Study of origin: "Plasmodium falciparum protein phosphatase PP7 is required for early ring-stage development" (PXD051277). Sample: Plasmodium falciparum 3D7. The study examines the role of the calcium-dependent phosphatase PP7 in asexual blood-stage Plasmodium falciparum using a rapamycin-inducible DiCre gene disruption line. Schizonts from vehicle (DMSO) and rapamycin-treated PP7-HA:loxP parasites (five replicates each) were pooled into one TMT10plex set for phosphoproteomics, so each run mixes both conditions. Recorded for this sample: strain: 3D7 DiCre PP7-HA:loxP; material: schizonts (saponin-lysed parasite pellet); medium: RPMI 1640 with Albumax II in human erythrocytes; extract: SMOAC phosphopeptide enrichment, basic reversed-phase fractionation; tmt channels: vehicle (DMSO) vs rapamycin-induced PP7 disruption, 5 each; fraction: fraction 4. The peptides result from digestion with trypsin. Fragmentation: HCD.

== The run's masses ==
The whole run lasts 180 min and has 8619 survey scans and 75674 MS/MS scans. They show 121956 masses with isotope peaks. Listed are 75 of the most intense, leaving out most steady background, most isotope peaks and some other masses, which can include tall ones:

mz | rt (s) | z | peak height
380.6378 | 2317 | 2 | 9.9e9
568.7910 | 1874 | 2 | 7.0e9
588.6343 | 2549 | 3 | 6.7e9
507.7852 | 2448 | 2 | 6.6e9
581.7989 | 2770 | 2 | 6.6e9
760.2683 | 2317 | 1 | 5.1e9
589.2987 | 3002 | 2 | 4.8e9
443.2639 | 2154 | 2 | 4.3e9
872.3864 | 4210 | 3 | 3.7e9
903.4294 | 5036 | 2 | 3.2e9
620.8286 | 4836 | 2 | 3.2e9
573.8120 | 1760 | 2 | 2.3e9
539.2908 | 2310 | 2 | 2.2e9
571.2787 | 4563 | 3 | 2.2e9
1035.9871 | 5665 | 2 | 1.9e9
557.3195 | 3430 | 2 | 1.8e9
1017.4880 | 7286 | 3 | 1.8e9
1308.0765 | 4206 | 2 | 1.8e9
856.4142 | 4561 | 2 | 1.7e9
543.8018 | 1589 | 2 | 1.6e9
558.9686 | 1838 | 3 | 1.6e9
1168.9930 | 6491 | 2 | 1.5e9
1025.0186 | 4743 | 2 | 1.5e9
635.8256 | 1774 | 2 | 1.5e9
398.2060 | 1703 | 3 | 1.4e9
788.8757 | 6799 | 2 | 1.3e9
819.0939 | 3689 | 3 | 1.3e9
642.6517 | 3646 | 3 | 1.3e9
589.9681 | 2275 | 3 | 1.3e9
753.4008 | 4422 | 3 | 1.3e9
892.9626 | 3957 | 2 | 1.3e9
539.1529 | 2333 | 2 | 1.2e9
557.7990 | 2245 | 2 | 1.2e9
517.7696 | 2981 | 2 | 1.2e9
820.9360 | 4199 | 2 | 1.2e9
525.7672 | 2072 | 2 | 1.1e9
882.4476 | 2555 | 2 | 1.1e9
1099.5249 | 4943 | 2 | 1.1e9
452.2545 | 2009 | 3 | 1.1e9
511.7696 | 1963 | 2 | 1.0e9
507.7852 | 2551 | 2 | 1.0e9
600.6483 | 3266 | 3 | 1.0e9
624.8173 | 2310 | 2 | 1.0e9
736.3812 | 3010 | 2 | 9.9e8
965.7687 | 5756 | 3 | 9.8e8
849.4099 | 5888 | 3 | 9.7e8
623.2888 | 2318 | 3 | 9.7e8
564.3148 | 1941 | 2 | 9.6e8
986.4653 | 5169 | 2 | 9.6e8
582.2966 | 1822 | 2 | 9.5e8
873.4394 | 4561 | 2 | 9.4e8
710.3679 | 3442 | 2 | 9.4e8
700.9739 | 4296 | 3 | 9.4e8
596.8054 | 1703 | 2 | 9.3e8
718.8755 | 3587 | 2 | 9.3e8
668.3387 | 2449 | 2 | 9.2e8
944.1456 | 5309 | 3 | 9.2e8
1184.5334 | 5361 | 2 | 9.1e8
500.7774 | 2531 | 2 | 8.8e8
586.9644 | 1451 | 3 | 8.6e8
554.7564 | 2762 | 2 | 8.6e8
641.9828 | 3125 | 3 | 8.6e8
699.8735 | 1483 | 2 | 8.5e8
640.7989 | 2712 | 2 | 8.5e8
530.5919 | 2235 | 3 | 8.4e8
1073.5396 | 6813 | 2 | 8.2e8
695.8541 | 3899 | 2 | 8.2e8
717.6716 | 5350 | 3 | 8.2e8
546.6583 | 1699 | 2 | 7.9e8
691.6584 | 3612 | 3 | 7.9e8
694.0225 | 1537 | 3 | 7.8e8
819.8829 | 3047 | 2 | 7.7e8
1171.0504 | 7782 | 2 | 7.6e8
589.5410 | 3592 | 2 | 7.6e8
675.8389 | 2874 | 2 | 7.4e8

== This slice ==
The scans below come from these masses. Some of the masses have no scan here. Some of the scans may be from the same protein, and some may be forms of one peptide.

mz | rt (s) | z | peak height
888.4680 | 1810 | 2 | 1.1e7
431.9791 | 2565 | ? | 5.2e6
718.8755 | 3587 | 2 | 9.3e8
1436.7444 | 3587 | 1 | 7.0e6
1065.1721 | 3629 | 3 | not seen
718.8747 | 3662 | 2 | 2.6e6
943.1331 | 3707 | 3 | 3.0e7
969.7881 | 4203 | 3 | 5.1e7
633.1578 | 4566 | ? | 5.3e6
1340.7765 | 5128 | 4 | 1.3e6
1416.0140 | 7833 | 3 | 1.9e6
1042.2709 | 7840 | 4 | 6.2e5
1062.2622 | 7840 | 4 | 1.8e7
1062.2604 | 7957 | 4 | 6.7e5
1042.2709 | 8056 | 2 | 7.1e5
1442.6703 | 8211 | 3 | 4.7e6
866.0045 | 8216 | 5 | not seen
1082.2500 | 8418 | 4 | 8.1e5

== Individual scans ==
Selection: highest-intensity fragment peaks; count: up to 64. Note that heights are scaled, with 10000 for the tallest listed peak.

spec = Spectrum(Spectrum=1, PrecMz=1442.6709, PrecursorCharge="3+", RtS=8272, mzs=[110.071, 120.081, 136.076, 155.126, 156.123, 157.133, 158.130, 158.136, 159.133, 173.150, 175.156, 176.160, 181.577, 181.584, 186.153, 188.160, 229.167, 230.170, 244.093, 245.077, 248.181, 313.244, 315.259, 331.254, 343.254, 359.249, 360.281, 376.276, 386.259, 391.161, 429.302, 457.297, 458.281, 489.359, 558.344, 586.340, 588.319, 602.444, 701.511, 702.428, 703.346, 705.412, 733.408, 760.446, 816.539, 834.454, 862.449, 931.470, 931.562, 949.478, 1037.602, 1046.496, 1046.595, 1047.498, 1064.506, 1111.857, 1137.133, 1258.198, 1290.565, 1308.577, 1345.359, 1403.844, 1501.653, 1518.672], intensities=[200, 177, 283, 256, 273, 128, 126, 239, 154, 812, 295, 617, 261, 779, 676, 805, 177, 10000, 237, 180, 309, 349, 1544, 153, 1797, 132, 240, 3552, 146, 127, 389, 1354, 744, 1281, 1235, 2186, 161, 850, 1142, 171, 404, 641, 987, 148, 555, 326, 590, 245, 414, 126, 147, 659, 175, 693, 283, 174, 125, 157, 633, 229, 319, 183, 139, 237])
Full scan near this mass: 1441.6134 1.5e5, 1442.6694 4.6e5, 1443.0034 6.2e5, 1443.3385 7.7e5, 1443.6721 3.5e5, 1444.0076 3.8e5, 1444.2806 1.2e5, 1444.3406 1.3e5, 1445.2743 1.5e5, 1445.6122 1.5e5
Assigned peaks: none
Possible peptides: unassigned

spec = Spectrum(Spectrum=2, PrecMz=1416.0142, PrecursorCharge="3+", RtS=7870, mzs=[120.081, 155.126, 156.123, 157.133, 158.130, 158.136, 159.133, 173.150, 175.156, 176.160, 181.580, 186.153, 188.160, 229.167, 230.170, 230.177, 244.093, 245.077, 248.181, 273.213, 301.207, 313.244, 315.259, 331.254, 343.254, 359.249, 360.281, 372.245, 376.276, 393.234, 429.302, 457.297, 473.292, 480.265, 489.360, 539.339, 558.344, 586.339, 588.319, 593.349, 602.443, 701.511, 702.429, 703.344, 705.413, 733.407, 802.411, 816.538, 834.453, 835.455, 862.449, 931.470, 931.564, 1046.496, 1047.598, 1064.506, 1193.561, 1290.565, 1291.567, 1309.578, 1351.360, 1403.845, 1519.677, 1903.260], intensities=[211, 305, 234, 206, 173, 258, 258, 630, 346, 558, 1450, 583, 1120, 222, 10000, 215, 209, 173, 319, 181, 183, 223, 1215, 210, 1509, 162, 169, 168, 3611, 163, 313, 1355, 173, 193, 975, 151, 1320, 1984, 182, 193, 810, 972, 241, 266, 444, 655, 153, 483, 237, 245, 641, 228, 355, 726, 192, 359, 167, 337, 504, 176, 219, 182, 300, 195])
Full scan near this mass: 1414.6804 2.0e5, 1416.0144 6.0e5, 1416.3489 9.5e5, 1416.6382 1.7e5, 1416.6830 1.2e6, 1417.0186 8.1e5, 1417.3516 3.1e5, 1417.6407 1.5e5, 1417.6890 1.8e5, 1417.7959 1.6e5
Assigned peaks:
376.276  y1
489.360  y2
602.443  y3
701.511  y4
816.538  y5
931.564  y6
1403.845  y8
702.429  y8^2+
343.254  b1
457.297  b2
586.339  b3
733.407  b4
862.449  b5
1064.506  b7
1193.561  b8
359.249  y1-NH3
931.470  b6-H2O
1046.496  b7-H2O
1290.565  b9-H2O
315.259  a1
429.302  a2
558.344  a3
705.413  a4
834.453  a5
244.093  int NE
245.077  int DE
473.292  int DK[TMT6plex]
588.319  int DK[TMT6plex]D
703.344  int DK[TMT6plex]DD
120.081  Imm-F
230.170  intact tag
835.455  a5 M+1
1291.567  b9-H2O M+1
Possible peptides: {"[TMT6plex]-LNEFESDEDIDELS[Phospho]ES[Phospho]K[TMT6plex]EDK[TMT6plex]DDDVLIK[TMT6plex]": 0.65, "[TMT6plex]-LNEFES[Phospho]DEDIDELSES[Phospho]K[TMT6plex]EDK[TMT6plex]DDDVLIK[TMT6plex]": 0.15, "[TMT6plex]-LNEFES[Phospho]DEDIDELS[Phospho]ESK[TMT6plex]EDK[TMT6plex]DDDVLIK[TMT6plex]": 0.15}
Positional isomers that this scan does not fully resolve.

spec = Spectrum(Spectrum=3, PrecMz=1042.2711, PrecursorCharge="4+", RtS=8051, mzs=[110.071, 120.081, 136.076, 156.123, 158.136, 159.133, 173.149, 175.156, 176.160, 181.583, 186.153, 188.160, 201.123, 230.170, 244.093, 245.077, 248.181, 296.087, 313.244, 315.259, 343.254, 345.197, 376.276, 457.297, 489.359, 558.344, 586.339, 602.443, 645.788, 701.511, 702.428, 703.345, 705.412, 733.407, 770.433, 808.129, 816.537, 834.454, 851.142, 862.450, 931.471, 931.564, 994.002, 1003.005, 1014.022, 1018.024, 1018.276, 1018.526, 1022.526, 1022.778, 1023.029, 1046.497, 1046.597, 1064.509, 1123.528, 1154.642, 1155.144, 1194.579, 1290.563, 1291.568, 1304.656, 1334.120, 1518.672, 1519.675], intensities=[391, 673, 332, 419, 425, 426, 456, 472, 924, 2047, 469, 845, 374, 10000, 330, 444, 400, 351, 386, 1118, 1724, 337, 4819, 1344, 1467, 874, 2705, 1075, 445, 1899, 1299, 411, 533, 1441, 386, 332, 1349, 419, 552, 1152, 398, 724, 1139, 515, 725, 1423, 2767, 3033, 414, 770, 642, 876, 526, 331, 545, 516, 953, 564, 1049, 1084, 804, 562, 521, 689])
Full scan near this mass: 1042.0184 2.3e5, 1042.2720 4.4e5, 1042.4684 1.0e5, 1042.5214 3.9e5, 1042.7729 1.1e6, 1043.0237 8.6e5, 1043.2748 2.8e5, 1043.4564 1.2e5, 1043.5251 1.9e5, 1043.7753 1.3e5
Assigned peaks:
376.276  y1
489.359  y2
602.443  y3
701.511  y4
816.537  y5
931.564  y6
1046.597  y7
702.428  y8^2+
1154.642  y14^2+
343.254  b1
457.297  b2
586.339  b3
733.407  b4
862.450  b5
931.471  b6-H3PO4
1046.497  b7-H3PO4
1290.563  b9-H3PO4
1518.672  b11-H3PO4
315.259  a1
558.344  a3
705.412  a4
834.454  a5
201.123  int LS
244.093  int NE
245.077  int DE
703.345  int DK[TMT6plex]DD
120.081  Imm-F
230.170  intact tag
1155.144  y14^2+ M+1
1291.568  b9-H3PO4 M+1
1519.675  b11-H3PO4 M+1
Possible peptides: {"[TMT6plex]-LNEFES[Phospho]DEDIDELSESK[TMT6plex]EDK[TMT6plex]DDDVLIK[TMT6plex]": 0.99}

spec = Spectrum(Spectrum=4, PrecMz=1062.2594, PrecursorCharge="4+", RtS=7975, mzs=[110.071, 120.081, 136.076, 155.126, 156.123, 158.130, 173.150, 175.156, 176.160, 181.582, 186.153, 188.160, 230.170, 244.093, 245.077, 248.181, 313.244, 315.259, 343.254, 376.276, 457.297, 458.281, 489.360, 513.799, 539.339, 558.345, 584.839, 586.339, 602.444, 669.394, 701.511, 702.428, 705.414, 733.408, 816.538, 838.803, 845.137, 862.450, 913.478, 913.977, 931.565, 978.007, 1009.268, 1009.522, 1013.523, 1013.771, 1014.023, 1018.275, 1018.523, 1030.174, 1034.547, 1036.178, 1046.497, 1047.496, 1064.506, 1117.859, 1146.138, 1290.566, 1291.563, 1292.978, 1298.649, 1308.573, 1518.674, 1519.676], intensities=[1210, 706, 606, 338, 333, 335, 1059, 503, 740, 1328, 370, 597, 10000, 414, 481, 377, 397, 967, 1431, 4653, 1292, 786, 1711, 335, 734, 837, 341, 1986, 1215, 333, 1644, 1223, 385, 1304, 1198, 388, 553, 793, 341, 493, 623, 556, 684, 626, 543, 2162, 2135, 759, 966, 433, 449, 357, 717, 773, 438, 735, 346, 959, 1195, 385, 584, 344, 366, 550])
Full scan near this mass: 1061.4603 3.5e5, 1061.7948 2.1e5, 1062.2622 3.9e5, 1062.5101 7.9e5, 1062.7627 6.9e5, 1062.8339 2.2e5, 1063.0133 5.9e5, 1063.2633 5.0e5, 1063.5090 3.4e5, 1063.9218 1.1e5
Compared with scan 3, the neutral mass is about 79.95 Da heavier. The peaks in common include that scan's b5, y1, y2, y3, y4, y5, y6 and y8^2+.
Assigned peaks:
376.276  y1
489.360  y2
602.444  y3
701.511  y4
816.538  y5
931.565  y6
702.428  y8^2+
343.254  b1
457.297  b2
586.339  b3
733.408  b4
862.450  b5
1064.506  b7
1308.573  b9
1046.497  b7-H2O
1290.566  b9-H2O
1291.563  b9-NH3
1518.674  b11-H2O
1519.676  b11-NH3
315.259  a1
558.345  a3
705.414  a4
244.093  int NE
245.077  int DE
120.081  Imm-F
230.170  intact tag
1047.496  b7-H2O M+1
Possible peptides: {"[TMT6plex]-LNEFESDEDIDELS[Phospho]ES[Phospho]K[TMT6plex]EDK[TMT6plex]DDDVLIK[TMT6plex]": 0.50, "[TMT6plex]-LNEFES[Phospho]DEDIDELS[Phospho]ESK[TMT6plex]EDK[TMT6plex]DDDVLIK[TMT6plex]": 0.25, "[TMT6plex]-LNEFES[Phospho]DEDIDELSES[Phospho]K[TMT6plex]EDK[TMT6plex]DDDVLIK[TMT6plex]": 0.25}
Positional isomers that this scan does not fully resolve.

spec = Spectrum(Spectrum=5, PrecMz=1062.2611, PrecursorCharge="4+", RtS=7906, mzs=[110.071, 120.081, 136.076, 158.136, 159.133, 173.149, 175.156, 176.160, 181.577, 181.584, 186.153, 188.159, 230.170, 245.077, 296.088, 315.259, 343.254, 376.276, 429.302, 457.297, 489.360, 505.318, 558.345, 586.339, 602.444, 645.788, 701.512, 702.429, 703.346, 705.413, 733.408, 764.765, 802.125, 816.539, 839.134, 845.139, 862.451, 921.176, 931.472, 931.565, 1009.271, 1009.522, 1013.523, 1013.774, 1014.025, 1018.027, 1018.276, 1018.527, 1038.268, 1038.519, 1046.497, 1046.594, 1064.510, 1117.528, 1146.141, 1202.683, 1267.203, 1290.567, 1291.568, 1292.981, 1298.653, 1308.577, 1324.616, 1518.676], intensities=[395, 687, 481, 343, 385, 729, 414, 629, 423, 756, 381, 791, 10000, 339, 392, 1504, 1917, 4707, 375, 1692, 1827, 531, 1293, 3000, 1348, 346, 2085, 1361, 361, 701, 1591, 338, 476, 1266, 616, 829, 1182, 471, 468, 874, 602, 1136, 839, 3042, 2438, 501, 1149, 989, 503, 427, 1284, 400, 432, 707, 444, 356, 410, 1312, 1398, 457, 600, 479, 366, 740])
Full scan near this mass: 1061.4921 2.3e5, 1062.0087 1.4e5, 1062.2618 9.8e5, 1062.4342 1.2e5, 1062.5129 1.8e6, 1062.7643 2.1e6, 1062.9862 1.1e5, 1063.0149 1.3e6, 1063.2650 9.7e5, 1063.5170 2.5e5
Assigned peaks:
376.276  y1
489.360  y2
602.444  y3
701.512  y4
816.539  y5
931.565  y6
1046.594  y7
702.429  y8^2+
343.254  b1
457.297  b2
586.339  b3
733.408  b4
862.451  b5
931.472  b6-H3PO4
1046.497  b7-H3PO4
1290.567  b9-H3PO4
1518.676  b11-H3PO4
315.259  a1
429.302  a2
558.345  a3
705.413  a4
245.077  int DE
703.346  int DK[TMT6plex]DD
120.081  Imm-F
230.170  intact tag
1291.568  b9-H3PO4 M+1
Possible peptides: {"[TMT6plex]-LNEFES[Phospho]DEDIDELS[Phospho]ESK[TMT6plex]EDK[TMT6plex]DDDVLIK[TMT6plex]": 0.45, "[TMT6plex]-LNEFES[Phospho]DEDIDELSES[Phospho]K[TMT6plex]EDK[TMT6plex]DDDVLIK[TMT6plex]": 0.45, "[TMT6plex]-LNEFESDEDIDELS[Phospho]ES[Phospho]K[TMT6plex]EDK[TMT6plex]DDDVLIK[TMT6plex]": 0.05}
Positional isomers that this scan does not fully resolve.

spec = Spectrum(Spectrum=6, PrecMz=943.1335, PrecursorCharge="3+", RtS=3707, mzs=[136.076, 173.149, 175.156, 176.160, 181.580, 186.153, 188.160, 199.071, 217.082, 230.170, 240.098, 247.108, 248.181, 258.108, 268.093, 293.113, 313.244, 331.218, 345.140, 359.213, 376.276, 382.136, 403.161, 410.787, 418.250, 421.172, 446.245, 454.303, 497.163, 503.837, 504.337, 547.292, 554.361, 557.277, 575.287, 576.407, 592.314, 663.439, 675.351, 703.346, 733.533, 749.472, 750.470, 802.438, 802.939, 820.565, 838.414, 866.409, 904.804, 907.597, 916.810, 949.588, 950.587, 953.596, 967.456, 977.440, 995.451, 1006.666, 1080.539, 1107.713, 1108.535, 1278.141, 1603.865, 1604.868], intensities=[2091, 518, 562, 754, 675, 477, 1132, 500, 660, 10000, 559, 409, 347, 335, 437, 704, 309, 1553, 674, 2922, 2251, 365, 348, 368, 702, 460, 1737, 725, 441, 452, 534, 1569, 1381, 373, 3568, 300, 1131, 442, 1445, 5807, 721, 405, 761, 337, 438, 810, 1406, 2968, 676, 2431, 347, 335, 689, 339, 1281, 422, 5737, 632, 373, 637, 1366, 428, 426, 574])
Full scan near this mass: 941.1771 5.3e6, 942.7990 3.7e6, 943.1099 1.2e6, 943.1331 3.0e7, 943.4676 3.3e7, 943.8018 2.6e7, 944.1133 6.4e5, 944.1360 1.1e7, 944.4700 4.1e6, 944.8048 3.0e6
Assigned peaks:
376.276  y1
733.533  y2
820.565  y3
410.787  y3^2+
907.597  y4
454.303  y4^2+
1006.666  y5
503.837  y5^2+
1107.713  y6
554.361  y6^2+
359.213  b1
446.245  b2
575.287  b3
703.346  b4
866.409  b5
995.451  b6
1108.535  b7
557.277  b3-H2O
977.440  b6-H2O
331.218  a1
418.250  a2
547.292  a3
675.351  a4
838.414  a5
967.456  a6
1080.539  a7
199.071  int SE-H2O
217.082  int SE
240.098  int EQ-H2O
258.108  int EQ
293.113  int YE
345.140  int SEQ
403.161  int EQY-H2O
421.172  int EQY
497.163  int EISS[Phospho]
136.076  Imm-Y
230.170  intact tag
504.337  y5^2+ M+1
Possible peptides: {"[TMT6plex]-ESEQYEISS[Phospho]ENDTVSSK[TMT6plex]K[TMT6plex]": 0.50, "[TMT6plex]-ESEQYEIS[Phospho]SENDTVSSK[TMT6plex]K[TMT6plex]": 0.50}
Positional isomers that this scan does not fully resolve.

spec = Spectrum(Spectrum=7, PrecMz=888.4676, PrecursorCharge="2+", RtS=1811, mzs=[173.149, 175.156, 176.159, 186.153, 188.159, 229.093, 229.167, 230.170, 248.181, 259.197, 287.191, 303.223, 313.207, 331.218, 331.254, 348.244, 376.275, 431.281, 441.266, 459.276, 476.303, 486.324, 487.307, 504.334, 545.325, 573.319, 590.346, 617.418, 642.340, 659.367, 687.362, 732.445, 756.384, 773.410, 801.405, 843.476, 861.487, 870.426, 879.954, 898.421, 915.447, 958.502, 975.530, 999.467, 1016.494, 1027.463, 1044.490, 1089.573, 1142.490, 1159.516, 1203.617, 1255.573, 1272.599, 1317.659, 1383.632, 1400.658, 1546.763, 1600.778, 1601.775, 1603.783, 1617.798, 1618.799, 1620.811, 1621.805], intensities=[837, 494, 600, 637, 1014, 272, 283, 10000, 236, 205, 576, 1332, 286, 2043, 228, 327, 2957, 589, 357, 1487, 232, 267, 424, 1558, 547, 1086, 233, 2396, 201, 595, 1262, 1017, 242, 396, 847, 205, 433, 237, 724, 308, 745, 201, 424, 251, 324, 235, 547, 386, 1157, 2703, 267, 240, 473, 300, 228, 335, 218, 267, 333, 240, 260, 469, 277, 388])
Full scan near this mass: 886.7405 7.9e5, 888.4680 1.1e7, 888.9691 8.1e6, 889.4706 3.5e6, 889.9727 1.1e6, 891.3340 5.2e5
Assigned peaks:
376.275  y1
504.334  y2
617.418  y3
732.445  y4
861.487  y5
975.530  y6
1089.573  y7
1203.617  y8
1317.659  y9
331.218  b1
459.276  b2
573.319  b3
687.362  b4
801.405  b5
915.447  b6
1044.490  b7
1159.516  b8
1272.599  b9
1400.658  b10
486.324  y2-H2O
487.307  y2-NH3
843.476  y5-H2O
958.502  y6-NH3
441.266  b2-H2O
898.421  b6-NH3
1027.463  b7-NH3
1142.490  b8-NH3
1255.573  b9-NH3
1383.632  b10-NH3
303.223  a1
431.281  a2
545.325  a3
659.367  a4
773.410  a5
1016.494  a7
879.954  precursor-NH3^2+
229.093  int NN
230.170  intact tag
Possible peptides: {"[TMT6plex]-TQNNNNEDLQK[TMT6plex]": 0.99}

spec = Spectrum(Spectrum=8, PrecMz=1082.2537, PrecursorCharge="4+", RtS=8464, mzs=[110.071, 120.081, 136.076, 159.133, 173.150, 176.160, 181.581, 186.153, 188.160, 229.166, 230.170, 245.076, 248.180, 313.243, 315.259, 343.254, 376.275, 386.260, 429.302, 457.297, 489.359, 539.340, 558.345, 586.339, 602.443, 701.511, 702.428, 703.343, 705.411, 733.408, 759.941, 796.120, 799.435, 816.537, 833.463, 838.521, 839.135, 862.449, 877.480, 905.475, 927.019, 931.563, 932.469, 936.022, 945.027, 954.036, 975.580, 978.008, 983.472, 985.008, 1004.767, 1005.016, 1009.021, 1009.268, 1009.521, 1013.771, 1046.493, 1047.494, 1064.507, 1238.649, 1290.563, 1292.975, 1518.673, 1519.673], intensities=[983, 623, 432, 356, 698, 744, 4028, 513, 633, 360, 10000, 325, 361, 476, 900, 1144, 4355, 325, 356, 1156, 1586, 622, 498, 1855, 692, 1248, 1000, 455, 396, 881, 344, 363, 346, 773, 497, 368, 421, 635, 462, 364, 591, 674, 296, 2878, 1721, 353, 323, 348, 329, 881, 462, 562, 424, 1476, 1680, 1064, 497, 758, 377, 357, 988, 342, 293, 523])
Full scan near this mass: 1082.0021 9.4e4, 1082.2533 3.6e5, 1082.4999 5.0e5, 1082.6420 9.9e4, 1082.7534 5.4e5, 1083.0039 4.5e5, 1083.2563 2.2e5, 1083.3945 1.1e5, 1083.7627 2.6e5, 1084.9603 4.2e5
Relative to scan 3, this peptide measures about 159.93 Da heavier. Shared peaks include scan 3's b5, y1, y2, y3, y4, y5, y6 and y8^2+.
Assigned peaks:
376.275  y1
489.359  y2
602.443  y3
701.511  y4
816.537  y5
931.563  y6
702.428  y8^2+
759.941  y9^2+
1290.563  y25^3+
343.254  b1
457.297  b2
586.339  b3
733.408  b4
862.449  b5
1046.493  b7-H3PO4
1518.673  b11-H3PO4
315.259  a1
429.302  a2
558.345  a3
705.411  a4
703.343  int DK[TMT6plex]DD
120.081  Imm-F
230.170  intact tag
1519.673  b11-H3PO4 M+1
Possible peptides: {"[TMT6plex]-LNEFES[Phospho]DEDIDELS[Phospho]ES[Phospho]K[TMT6plex]EDK[TMT6plex]DDDVLIK[TMT6plex]": 0.75}

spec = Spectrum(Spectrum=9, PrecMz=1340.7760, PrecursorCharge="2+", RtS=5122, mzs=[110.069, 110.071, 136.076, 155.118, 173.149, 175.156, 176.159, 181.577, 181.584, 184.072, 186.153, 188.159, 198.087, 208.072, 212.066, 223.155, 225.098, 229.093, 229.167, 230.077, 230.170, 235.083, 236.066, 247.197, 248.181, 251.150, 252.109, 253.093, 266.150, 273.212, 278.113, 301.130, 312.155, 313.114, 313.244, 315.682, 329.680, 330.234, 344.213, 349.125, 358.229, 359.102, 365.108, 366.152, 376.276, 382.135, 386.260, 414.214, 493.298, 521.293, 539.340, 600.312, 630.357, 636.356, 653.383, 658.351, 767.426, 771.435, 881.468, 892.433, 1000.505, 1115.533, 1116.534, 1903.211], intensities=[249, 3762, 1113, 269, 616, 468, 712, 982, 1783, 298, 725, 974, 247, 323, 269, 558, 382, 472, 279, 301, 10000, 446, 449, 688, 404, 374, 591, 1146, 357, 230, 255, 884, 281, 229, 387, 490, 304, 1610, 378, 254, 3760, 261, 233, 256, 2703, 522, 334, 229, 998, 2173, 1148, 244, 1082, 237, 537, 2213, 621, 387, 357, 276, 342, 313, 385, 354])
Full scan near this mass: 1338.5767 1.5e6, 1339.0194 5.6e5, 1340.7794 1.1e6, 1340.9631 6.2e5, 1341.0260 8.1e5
Assigned peaks: none
Possible peptides: unknown

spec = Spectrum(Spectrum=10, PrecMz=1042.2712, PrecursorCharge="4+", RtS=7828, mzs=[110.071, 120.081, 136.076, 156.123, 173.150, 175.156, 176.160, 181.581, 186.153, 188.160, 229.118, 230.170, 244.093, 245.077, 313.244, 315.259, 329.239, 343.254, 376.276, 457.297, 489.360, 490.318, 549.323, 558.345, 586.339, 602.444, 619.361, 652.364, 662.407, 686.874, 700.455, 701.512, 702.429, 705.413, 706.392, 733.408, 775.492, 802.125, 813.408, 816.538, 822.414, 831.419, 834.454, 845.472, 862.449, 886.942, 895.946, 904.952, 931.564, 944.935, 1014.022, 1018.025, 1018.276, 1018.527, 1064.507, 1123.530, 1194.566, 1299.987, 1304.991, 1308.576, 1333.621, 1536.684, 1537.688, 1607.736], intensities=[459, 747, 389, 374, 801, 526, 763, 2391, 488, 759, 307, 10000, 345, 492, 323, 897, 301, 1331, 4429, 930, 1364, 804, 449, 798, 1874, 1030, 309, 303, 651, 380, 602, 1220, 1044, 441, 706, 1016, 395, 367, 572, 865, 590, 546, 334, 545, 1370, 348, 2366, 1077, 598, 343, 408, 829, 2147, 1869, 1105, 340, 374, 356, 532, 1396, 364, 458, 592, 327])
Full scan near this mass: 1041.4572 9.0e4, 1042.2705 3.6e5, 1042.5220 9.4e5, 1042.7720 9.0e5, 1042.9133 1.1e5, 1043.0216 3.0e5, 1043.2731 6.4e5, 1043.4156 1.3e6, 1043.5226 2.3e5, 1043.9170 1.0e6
Assigned peaks:
376.276  y1
489.360  y2
602.444  y3
701.512  y4
816.538  y5
931.564  y6
702.429  y8^2+
834.454  y15^3+
343.254  b1
457.297  b2
586.339  b3
733.408  b4
862.449  b5
1064.507  b7
1308.576  b9
1536.684  b11
315.259  a1
558.345  a3
705.413  a4
120.081  Imm-F
230.170  intact tag
1537.688  b11 M+1
Possible peptides: {"[TMT6plex]-LNEFESDEDIDELS[Phospho]ESK[TMT6plex]EDK[TMT6plex]DDDVLIK[TMT6plex]": 0.50, "[TMT6plex]-LNEFESDEDIDELSES[Phospho]K[TMT6plex]EDK[TMT6plex]DDDVLIK[TMT6plex]": 0.50}
Positional isomers that this scan does not fully resolve.

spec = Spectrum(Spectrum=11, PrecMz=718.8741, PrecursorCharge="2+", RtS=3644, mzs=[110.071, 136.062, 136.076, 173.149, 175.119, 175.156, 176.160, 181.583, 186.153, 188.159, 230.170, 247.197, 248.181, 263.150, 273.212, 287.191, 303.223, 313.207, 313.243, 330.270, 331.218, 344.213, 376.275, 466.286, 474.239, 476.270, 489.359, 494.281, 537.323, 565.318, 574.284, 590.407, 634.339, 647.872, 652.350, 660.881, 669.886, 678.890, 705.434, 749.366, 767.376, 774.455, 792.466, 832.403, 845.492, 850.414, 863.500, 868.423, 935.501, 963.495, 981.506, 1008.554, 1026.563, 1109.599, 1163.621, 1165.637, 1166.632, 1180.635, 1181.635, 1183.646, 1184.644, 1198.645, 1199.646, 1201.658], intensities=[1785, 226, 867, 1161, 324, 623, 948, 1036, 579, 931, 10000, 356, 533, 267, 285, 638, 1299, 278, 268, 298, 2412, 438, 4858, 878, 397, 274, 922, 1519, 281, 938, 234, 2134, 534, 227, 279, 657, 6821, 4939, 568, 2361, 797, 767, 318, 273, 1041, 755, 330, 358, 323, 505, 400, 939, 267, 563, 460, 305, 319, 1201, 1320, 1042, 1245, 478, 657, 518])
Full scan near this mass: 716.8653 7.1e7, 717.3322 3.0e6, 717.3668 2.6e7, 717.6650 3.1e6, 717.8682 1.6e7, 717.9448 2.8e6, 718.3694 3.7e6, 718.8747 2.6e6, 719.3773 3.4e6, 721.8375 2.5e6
Assigned peaks:
376.275  y1
489.359  y2
590.407  y3
705.434  y4
331.218  b1
494.281  b2
565.318  b3
344.213  y4-H2O^2+
774.455  y5-H3PO4
845.492  y6-H3PO4
1008.554  y7-H3PO4
476.270  b2-H2O
634.339  b4-H3PO4
749.366  b5-H3PO4
850.414  b6-H3PO4
963.495  b7-H3PO4
303.223  a1
466.286  a2
537.323  a3
669.886  precursor-H3PO4^2+
136.076  Imm-Y
230.170  intact tag
Possible peptides: {"[TMT6plex]-TYAS[Phospho]DTIK[TMT6plex]": 0.95}

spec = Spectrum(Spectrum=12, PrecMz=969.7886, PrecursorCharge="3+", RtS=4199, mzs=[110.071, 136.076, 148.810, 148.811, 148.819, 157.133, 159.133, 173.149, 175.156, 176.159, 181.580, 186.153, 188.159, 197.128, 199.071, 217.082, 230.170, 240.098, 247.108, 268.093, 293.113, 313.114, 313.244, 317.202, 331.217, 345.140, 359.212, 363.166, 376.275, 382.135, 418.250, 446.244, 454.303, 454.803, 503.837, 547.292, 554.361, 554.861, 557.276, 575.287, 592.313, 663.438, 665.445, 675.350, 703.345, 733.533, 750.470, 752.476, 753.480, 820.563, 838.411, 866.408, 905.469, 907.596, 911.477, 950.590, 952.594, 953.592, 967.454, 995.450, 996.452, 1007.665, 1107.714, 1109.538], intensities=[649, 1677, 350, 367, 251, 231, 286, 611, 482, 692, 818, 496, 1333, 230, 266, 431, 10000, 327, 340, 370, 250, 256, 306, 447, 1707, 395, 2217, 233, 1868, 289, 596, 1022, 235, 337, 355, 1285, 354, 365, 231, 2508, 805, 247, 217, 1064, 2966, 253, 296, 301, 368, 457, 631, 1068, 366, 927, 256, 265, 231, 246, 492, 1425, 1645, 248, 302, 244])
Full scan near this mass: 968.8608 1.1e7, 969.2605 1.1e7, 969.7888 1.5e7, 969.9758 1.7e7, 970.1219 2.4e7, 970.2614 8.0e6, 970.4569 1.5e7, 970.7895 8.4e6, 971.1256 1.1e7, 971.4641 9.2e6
Assigned peaks:
376.275  y1
733.533  y2
820.563  y3
907.596  y4
454.303  y4^2+
503.837  y5^2+
1107.714  y6
554.361  y6^2+
359.212  b1
446.244  b2
575.287  b3
703.345  b4
866.408  b5
995.450  b6
557.276  b3-H2O
331.217  a1
418.250  a2
547.292  a3
675.350  a4
838.411  a5
967.454  a6
199.071  int SE-H2O
217.082  int SE
293.113  int YE
345.140  int SEQ
136.076  Imm-Y
230.170  intact tag
554.861  y6^2+ M+1
996.452  b6 M+1
Possible peptides: {"[TMT6plex]-ESEQYEIS[Phospho]S[Phospho]ENDTVSSK[TMT6plex]K[TMT6plex]": 0.98}

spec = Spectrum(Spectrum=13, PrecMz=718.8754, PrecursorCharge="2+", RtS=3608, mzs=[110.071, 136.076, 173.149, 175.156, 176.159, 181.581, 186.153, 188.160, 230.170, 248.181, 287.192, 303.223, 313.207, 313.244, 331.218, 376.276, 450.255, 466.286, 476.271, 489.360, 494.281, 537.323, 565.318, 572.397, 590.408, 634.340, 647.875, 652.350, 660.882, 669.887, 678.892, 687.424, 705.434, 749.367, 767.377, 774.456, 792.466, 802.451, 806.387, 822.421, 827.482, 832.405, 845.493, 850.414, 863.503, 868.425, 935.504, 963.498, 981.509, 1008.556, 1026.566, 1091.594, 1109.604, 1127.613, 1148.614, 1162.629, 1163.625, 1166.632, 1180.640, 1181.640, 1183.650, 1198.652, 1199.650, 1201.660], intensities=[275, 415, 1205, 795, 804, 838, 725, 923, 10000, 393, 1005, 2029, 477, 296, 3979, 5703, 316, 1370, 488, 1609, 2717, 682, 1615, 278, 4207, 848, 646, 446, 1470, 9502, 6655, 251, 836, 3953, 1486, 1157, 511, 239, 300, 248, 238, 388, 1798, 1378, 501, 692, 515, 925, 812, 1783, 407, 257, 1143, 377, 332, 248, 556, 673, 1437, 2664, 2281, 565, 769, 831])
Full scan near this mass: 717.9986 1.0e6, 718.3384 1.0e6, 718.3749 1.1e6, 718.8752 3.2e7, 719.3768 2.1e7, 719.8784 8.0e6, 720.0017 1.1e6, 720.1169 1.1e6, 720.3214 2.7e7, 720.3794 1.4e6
The same precursor as scan 11. Recurring here: scan 11's b1, b2, b3, y1, y2, y3 and y4.
Assigned peaks:
376.276  y1
489.360  y2
590.408  y3
705.434  y4
331.218  b1
494.281  b2
565.318  b3
572.397  y3-H2O
687.424  y4-H2O
774.456  y5-H3PO4
845.493  y6-H3PO4
1008.556  y7-H3PO4
476.271  b2-H2O
634.340  b4-H3PO4
749.367  b5-H3PO4
850.414  b6-H3PO4
963.498  b7-H3PO4
303.223  a1
466.286  a2
537.323  a3
669.887  precursor-H3PO4^2+
136.076  Imm-Y
230.170  intact tag
Possible peptides: {"[TMT6plex]-TYAS[Phospho]DTIK[TMT6plex]": 0.85, "[TMT6plex]-TYASDT[Phospho]IK[TMT6plex]": 0.15}
Positional isomers that this scan does not fully resolve.

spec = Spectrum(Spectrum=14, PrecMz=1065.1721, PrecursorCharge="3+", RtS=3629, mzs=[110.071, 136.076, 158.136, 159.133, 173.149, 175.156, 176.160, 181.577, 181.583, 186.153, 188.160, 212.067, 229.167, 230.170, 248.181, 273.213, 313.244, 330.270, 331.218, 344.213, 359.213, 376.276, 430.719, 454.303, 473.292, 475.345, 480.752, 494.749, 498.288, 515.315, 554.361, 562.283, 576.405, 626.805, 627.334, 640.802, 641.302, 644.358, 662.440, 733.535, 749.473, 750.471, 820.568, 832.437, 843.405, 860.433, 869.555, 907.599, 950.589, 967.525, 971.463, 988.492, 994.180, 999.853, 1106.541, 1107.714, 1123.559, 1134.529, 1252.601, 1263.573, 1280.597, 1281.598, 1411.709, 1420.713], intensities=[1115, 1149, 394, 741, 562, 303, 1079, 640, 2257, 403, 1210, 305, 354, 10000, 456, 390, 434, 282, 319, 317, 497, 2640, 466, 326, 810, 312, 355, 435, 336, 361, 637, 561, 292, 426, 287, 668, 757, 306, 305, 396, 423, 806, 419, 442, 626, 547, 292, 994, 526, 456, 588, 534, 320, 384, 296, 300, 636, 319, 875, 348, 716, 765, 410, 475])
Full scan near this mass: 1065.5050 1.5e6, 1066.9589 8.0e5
Assigned peaks:
376.276  y1
733.535  y2
820.568  y3
907.599  y4
454.303  y4^2+
1107.714  y6
554.361  y6^2+
359.213  b1
515.315  b2
644.358  b3
860.433  b5
430.719  b5^2+
988.492  b6
494.749  b6^2+
1280.597  b8
640.802  b8^2+
498.288  b2-NH3
627.334  b3-NH3
843.405  b5-NH3
971.463  b6-NH3
1134.529  b7-NH3
1263.573  b8-NH3
331.218  a1
832.437  a5
1252.601  a8
136.076  Imm-Y
230.170  intact tag
641.302  b8^2+ M+1
1281.598  b8 M+1
Possible peptides: {"[TMT6plex]-ERESEQYEIS[Phospho]S[Phospho]ENDTVSSK[TMT6plex]K[TMT6plex] at M+1": 0.95}

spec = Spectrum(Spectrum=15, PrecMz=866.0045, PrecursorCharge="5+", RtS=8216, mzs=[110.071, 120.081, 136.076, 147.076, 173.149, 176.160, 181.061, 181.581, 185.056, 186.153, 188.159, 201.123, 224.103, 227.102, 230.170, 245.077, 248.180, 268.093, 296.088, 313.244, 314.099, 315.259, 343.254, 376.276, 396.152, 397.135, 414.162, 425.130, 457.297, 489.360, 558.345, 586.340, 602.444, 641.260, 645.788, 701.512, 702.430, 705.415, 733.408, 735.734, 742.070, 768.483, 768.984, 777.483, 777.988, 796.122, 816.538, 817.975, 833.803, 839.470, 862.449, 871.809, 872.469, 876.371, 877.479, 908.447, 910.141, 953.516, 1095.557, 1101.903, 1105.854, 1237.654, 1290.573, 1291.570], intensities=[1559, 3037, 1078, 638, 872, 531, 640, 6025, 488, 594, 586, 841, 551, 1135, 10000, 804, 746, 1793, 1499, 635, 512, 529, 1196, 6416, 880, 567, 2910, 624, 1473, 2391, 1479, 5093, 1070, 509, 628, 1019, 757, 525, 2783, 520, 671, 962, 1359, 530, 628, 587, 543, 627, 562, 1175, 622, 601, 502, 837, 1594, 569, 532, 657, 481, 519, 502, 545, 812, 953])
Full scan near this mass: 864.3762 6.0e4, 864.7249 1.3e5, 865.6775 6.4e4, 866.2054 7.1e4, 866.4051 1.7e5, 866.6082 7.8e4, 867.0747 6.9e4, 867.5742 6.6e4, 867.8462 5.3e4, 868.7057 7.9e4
Assigned peaks: none
Possible peptides: not identified

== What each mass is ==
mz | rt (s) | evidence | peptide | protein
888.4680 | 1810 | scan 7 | [TMT6plex]-TQNNNNEDLQK[TMT6plex] | Replication factor C subunit 1 (O96271)
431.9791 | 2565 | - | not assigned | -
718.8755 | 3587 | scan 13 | [TMT6plex]-TYAS[Phospho]DTIK[TMT6plex] (site uncertain) | Replication factor C subunit 1 (O96271)
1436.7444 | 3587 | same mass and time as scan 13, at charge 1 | [TMT6plex]-TYAS[Phospho]DTIK[TMT6plex] (site uncertain) | Replication factor C subunit 1 (O96271)
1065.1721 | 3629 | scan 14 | [TMT6plex]-ERESEQYEIS[Phospho]S[Phospho]ENDTVSSK[TMT6plex]K[TMT6plex] at M+1 | Replication factor C subunit 1 (O96271)
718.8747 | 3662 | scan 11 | [TMT6plex]-TYAS[Phospho]DTIK[TMT6plex] | Replication factor C subunit 1 (O96271)
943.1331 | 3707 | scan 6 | [TMT6plex]-ESEQYEISS[Phospho]ENDTVSSK[TMT6plex]K[TMT6plex] (site uncertain) | Replication factor C subunit 1 (O96271)
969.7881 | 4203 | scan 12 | [TMT6plex]-ESEQYEIS[Phospho]S[Phospho]ENDTVSSK[TMT6plex]K[TMT6plex] | Replication factor C subunit 1 (O96271)
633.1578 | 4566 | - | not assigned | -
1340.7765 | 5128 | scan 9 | not assigned | -
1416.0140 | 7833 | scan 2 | [TMT6plex]-LNEFESDEDIDELS[Phospho]ES[Phospho]K[TMT6plex]EDK[TMT6plex]DDDVLIK[TMT6plex] (site uncertain) | Replication factor C subunit 1 (O96271)
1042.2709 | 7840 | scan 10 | [TMT6plex]-LNEFESDEDIDELS[Phospho]ESK[TMT6plex]EDK[TMT6plex]DDDVLIK[TMT6plex] (site uncertain) | Replication factor C subunit 1 (O96271)
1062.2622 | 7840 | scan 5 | [TMT6plex]-LNEFES[Phospho]DEDIDELS[Phospho]ESK[TMT6plex]EDK[TMT6plex]DDDVLIK[TMT6plex] (site uncertain) | Replication factor C subunit 1 (O96271)
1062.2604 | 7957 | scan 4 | [TMT6plex]-LNEFESDEDIDELS[Phospho]ES[Phospho]K[TMT6plex]EDK[TMT6plex]DDDVLIK[TMT6plex] (site uncertain) | Replication factor C subunit 1 (O96271)
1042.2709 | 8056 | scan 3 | [TMT6plex]-LNEFES[Phospho]DEDIDELSESK[TMT6plex]EDK[TMT6plex]DDDVLIK[TMT6plex] | Replication factor C subunit 1 (O96271)
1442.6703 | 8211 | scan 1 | not assigned | -
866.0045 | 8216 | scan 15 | not assigned | -
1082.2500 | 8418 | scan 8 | [TMT6plex]-LNEFES[Phospho]DEDIDELS[Phospho]ES[Phospho]K[TMT6plex]EDK[TMT6plex]DDDVLIK[TMT6plex] (uncertain) | Replication factor C subunit 1 (O96271), if the peptide is right

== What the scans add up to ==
- Scans 2, 3, 4, 5, 6, 7, 10, 11, 12, 13 and 14: 5 peptides of Replication factor C subunit 1 (PF3D7_0219600, O96271). These scans cover residues 166-185, 197-207, 310-317 and 854-880 of its 904 residues. Scan 8 may belong here too.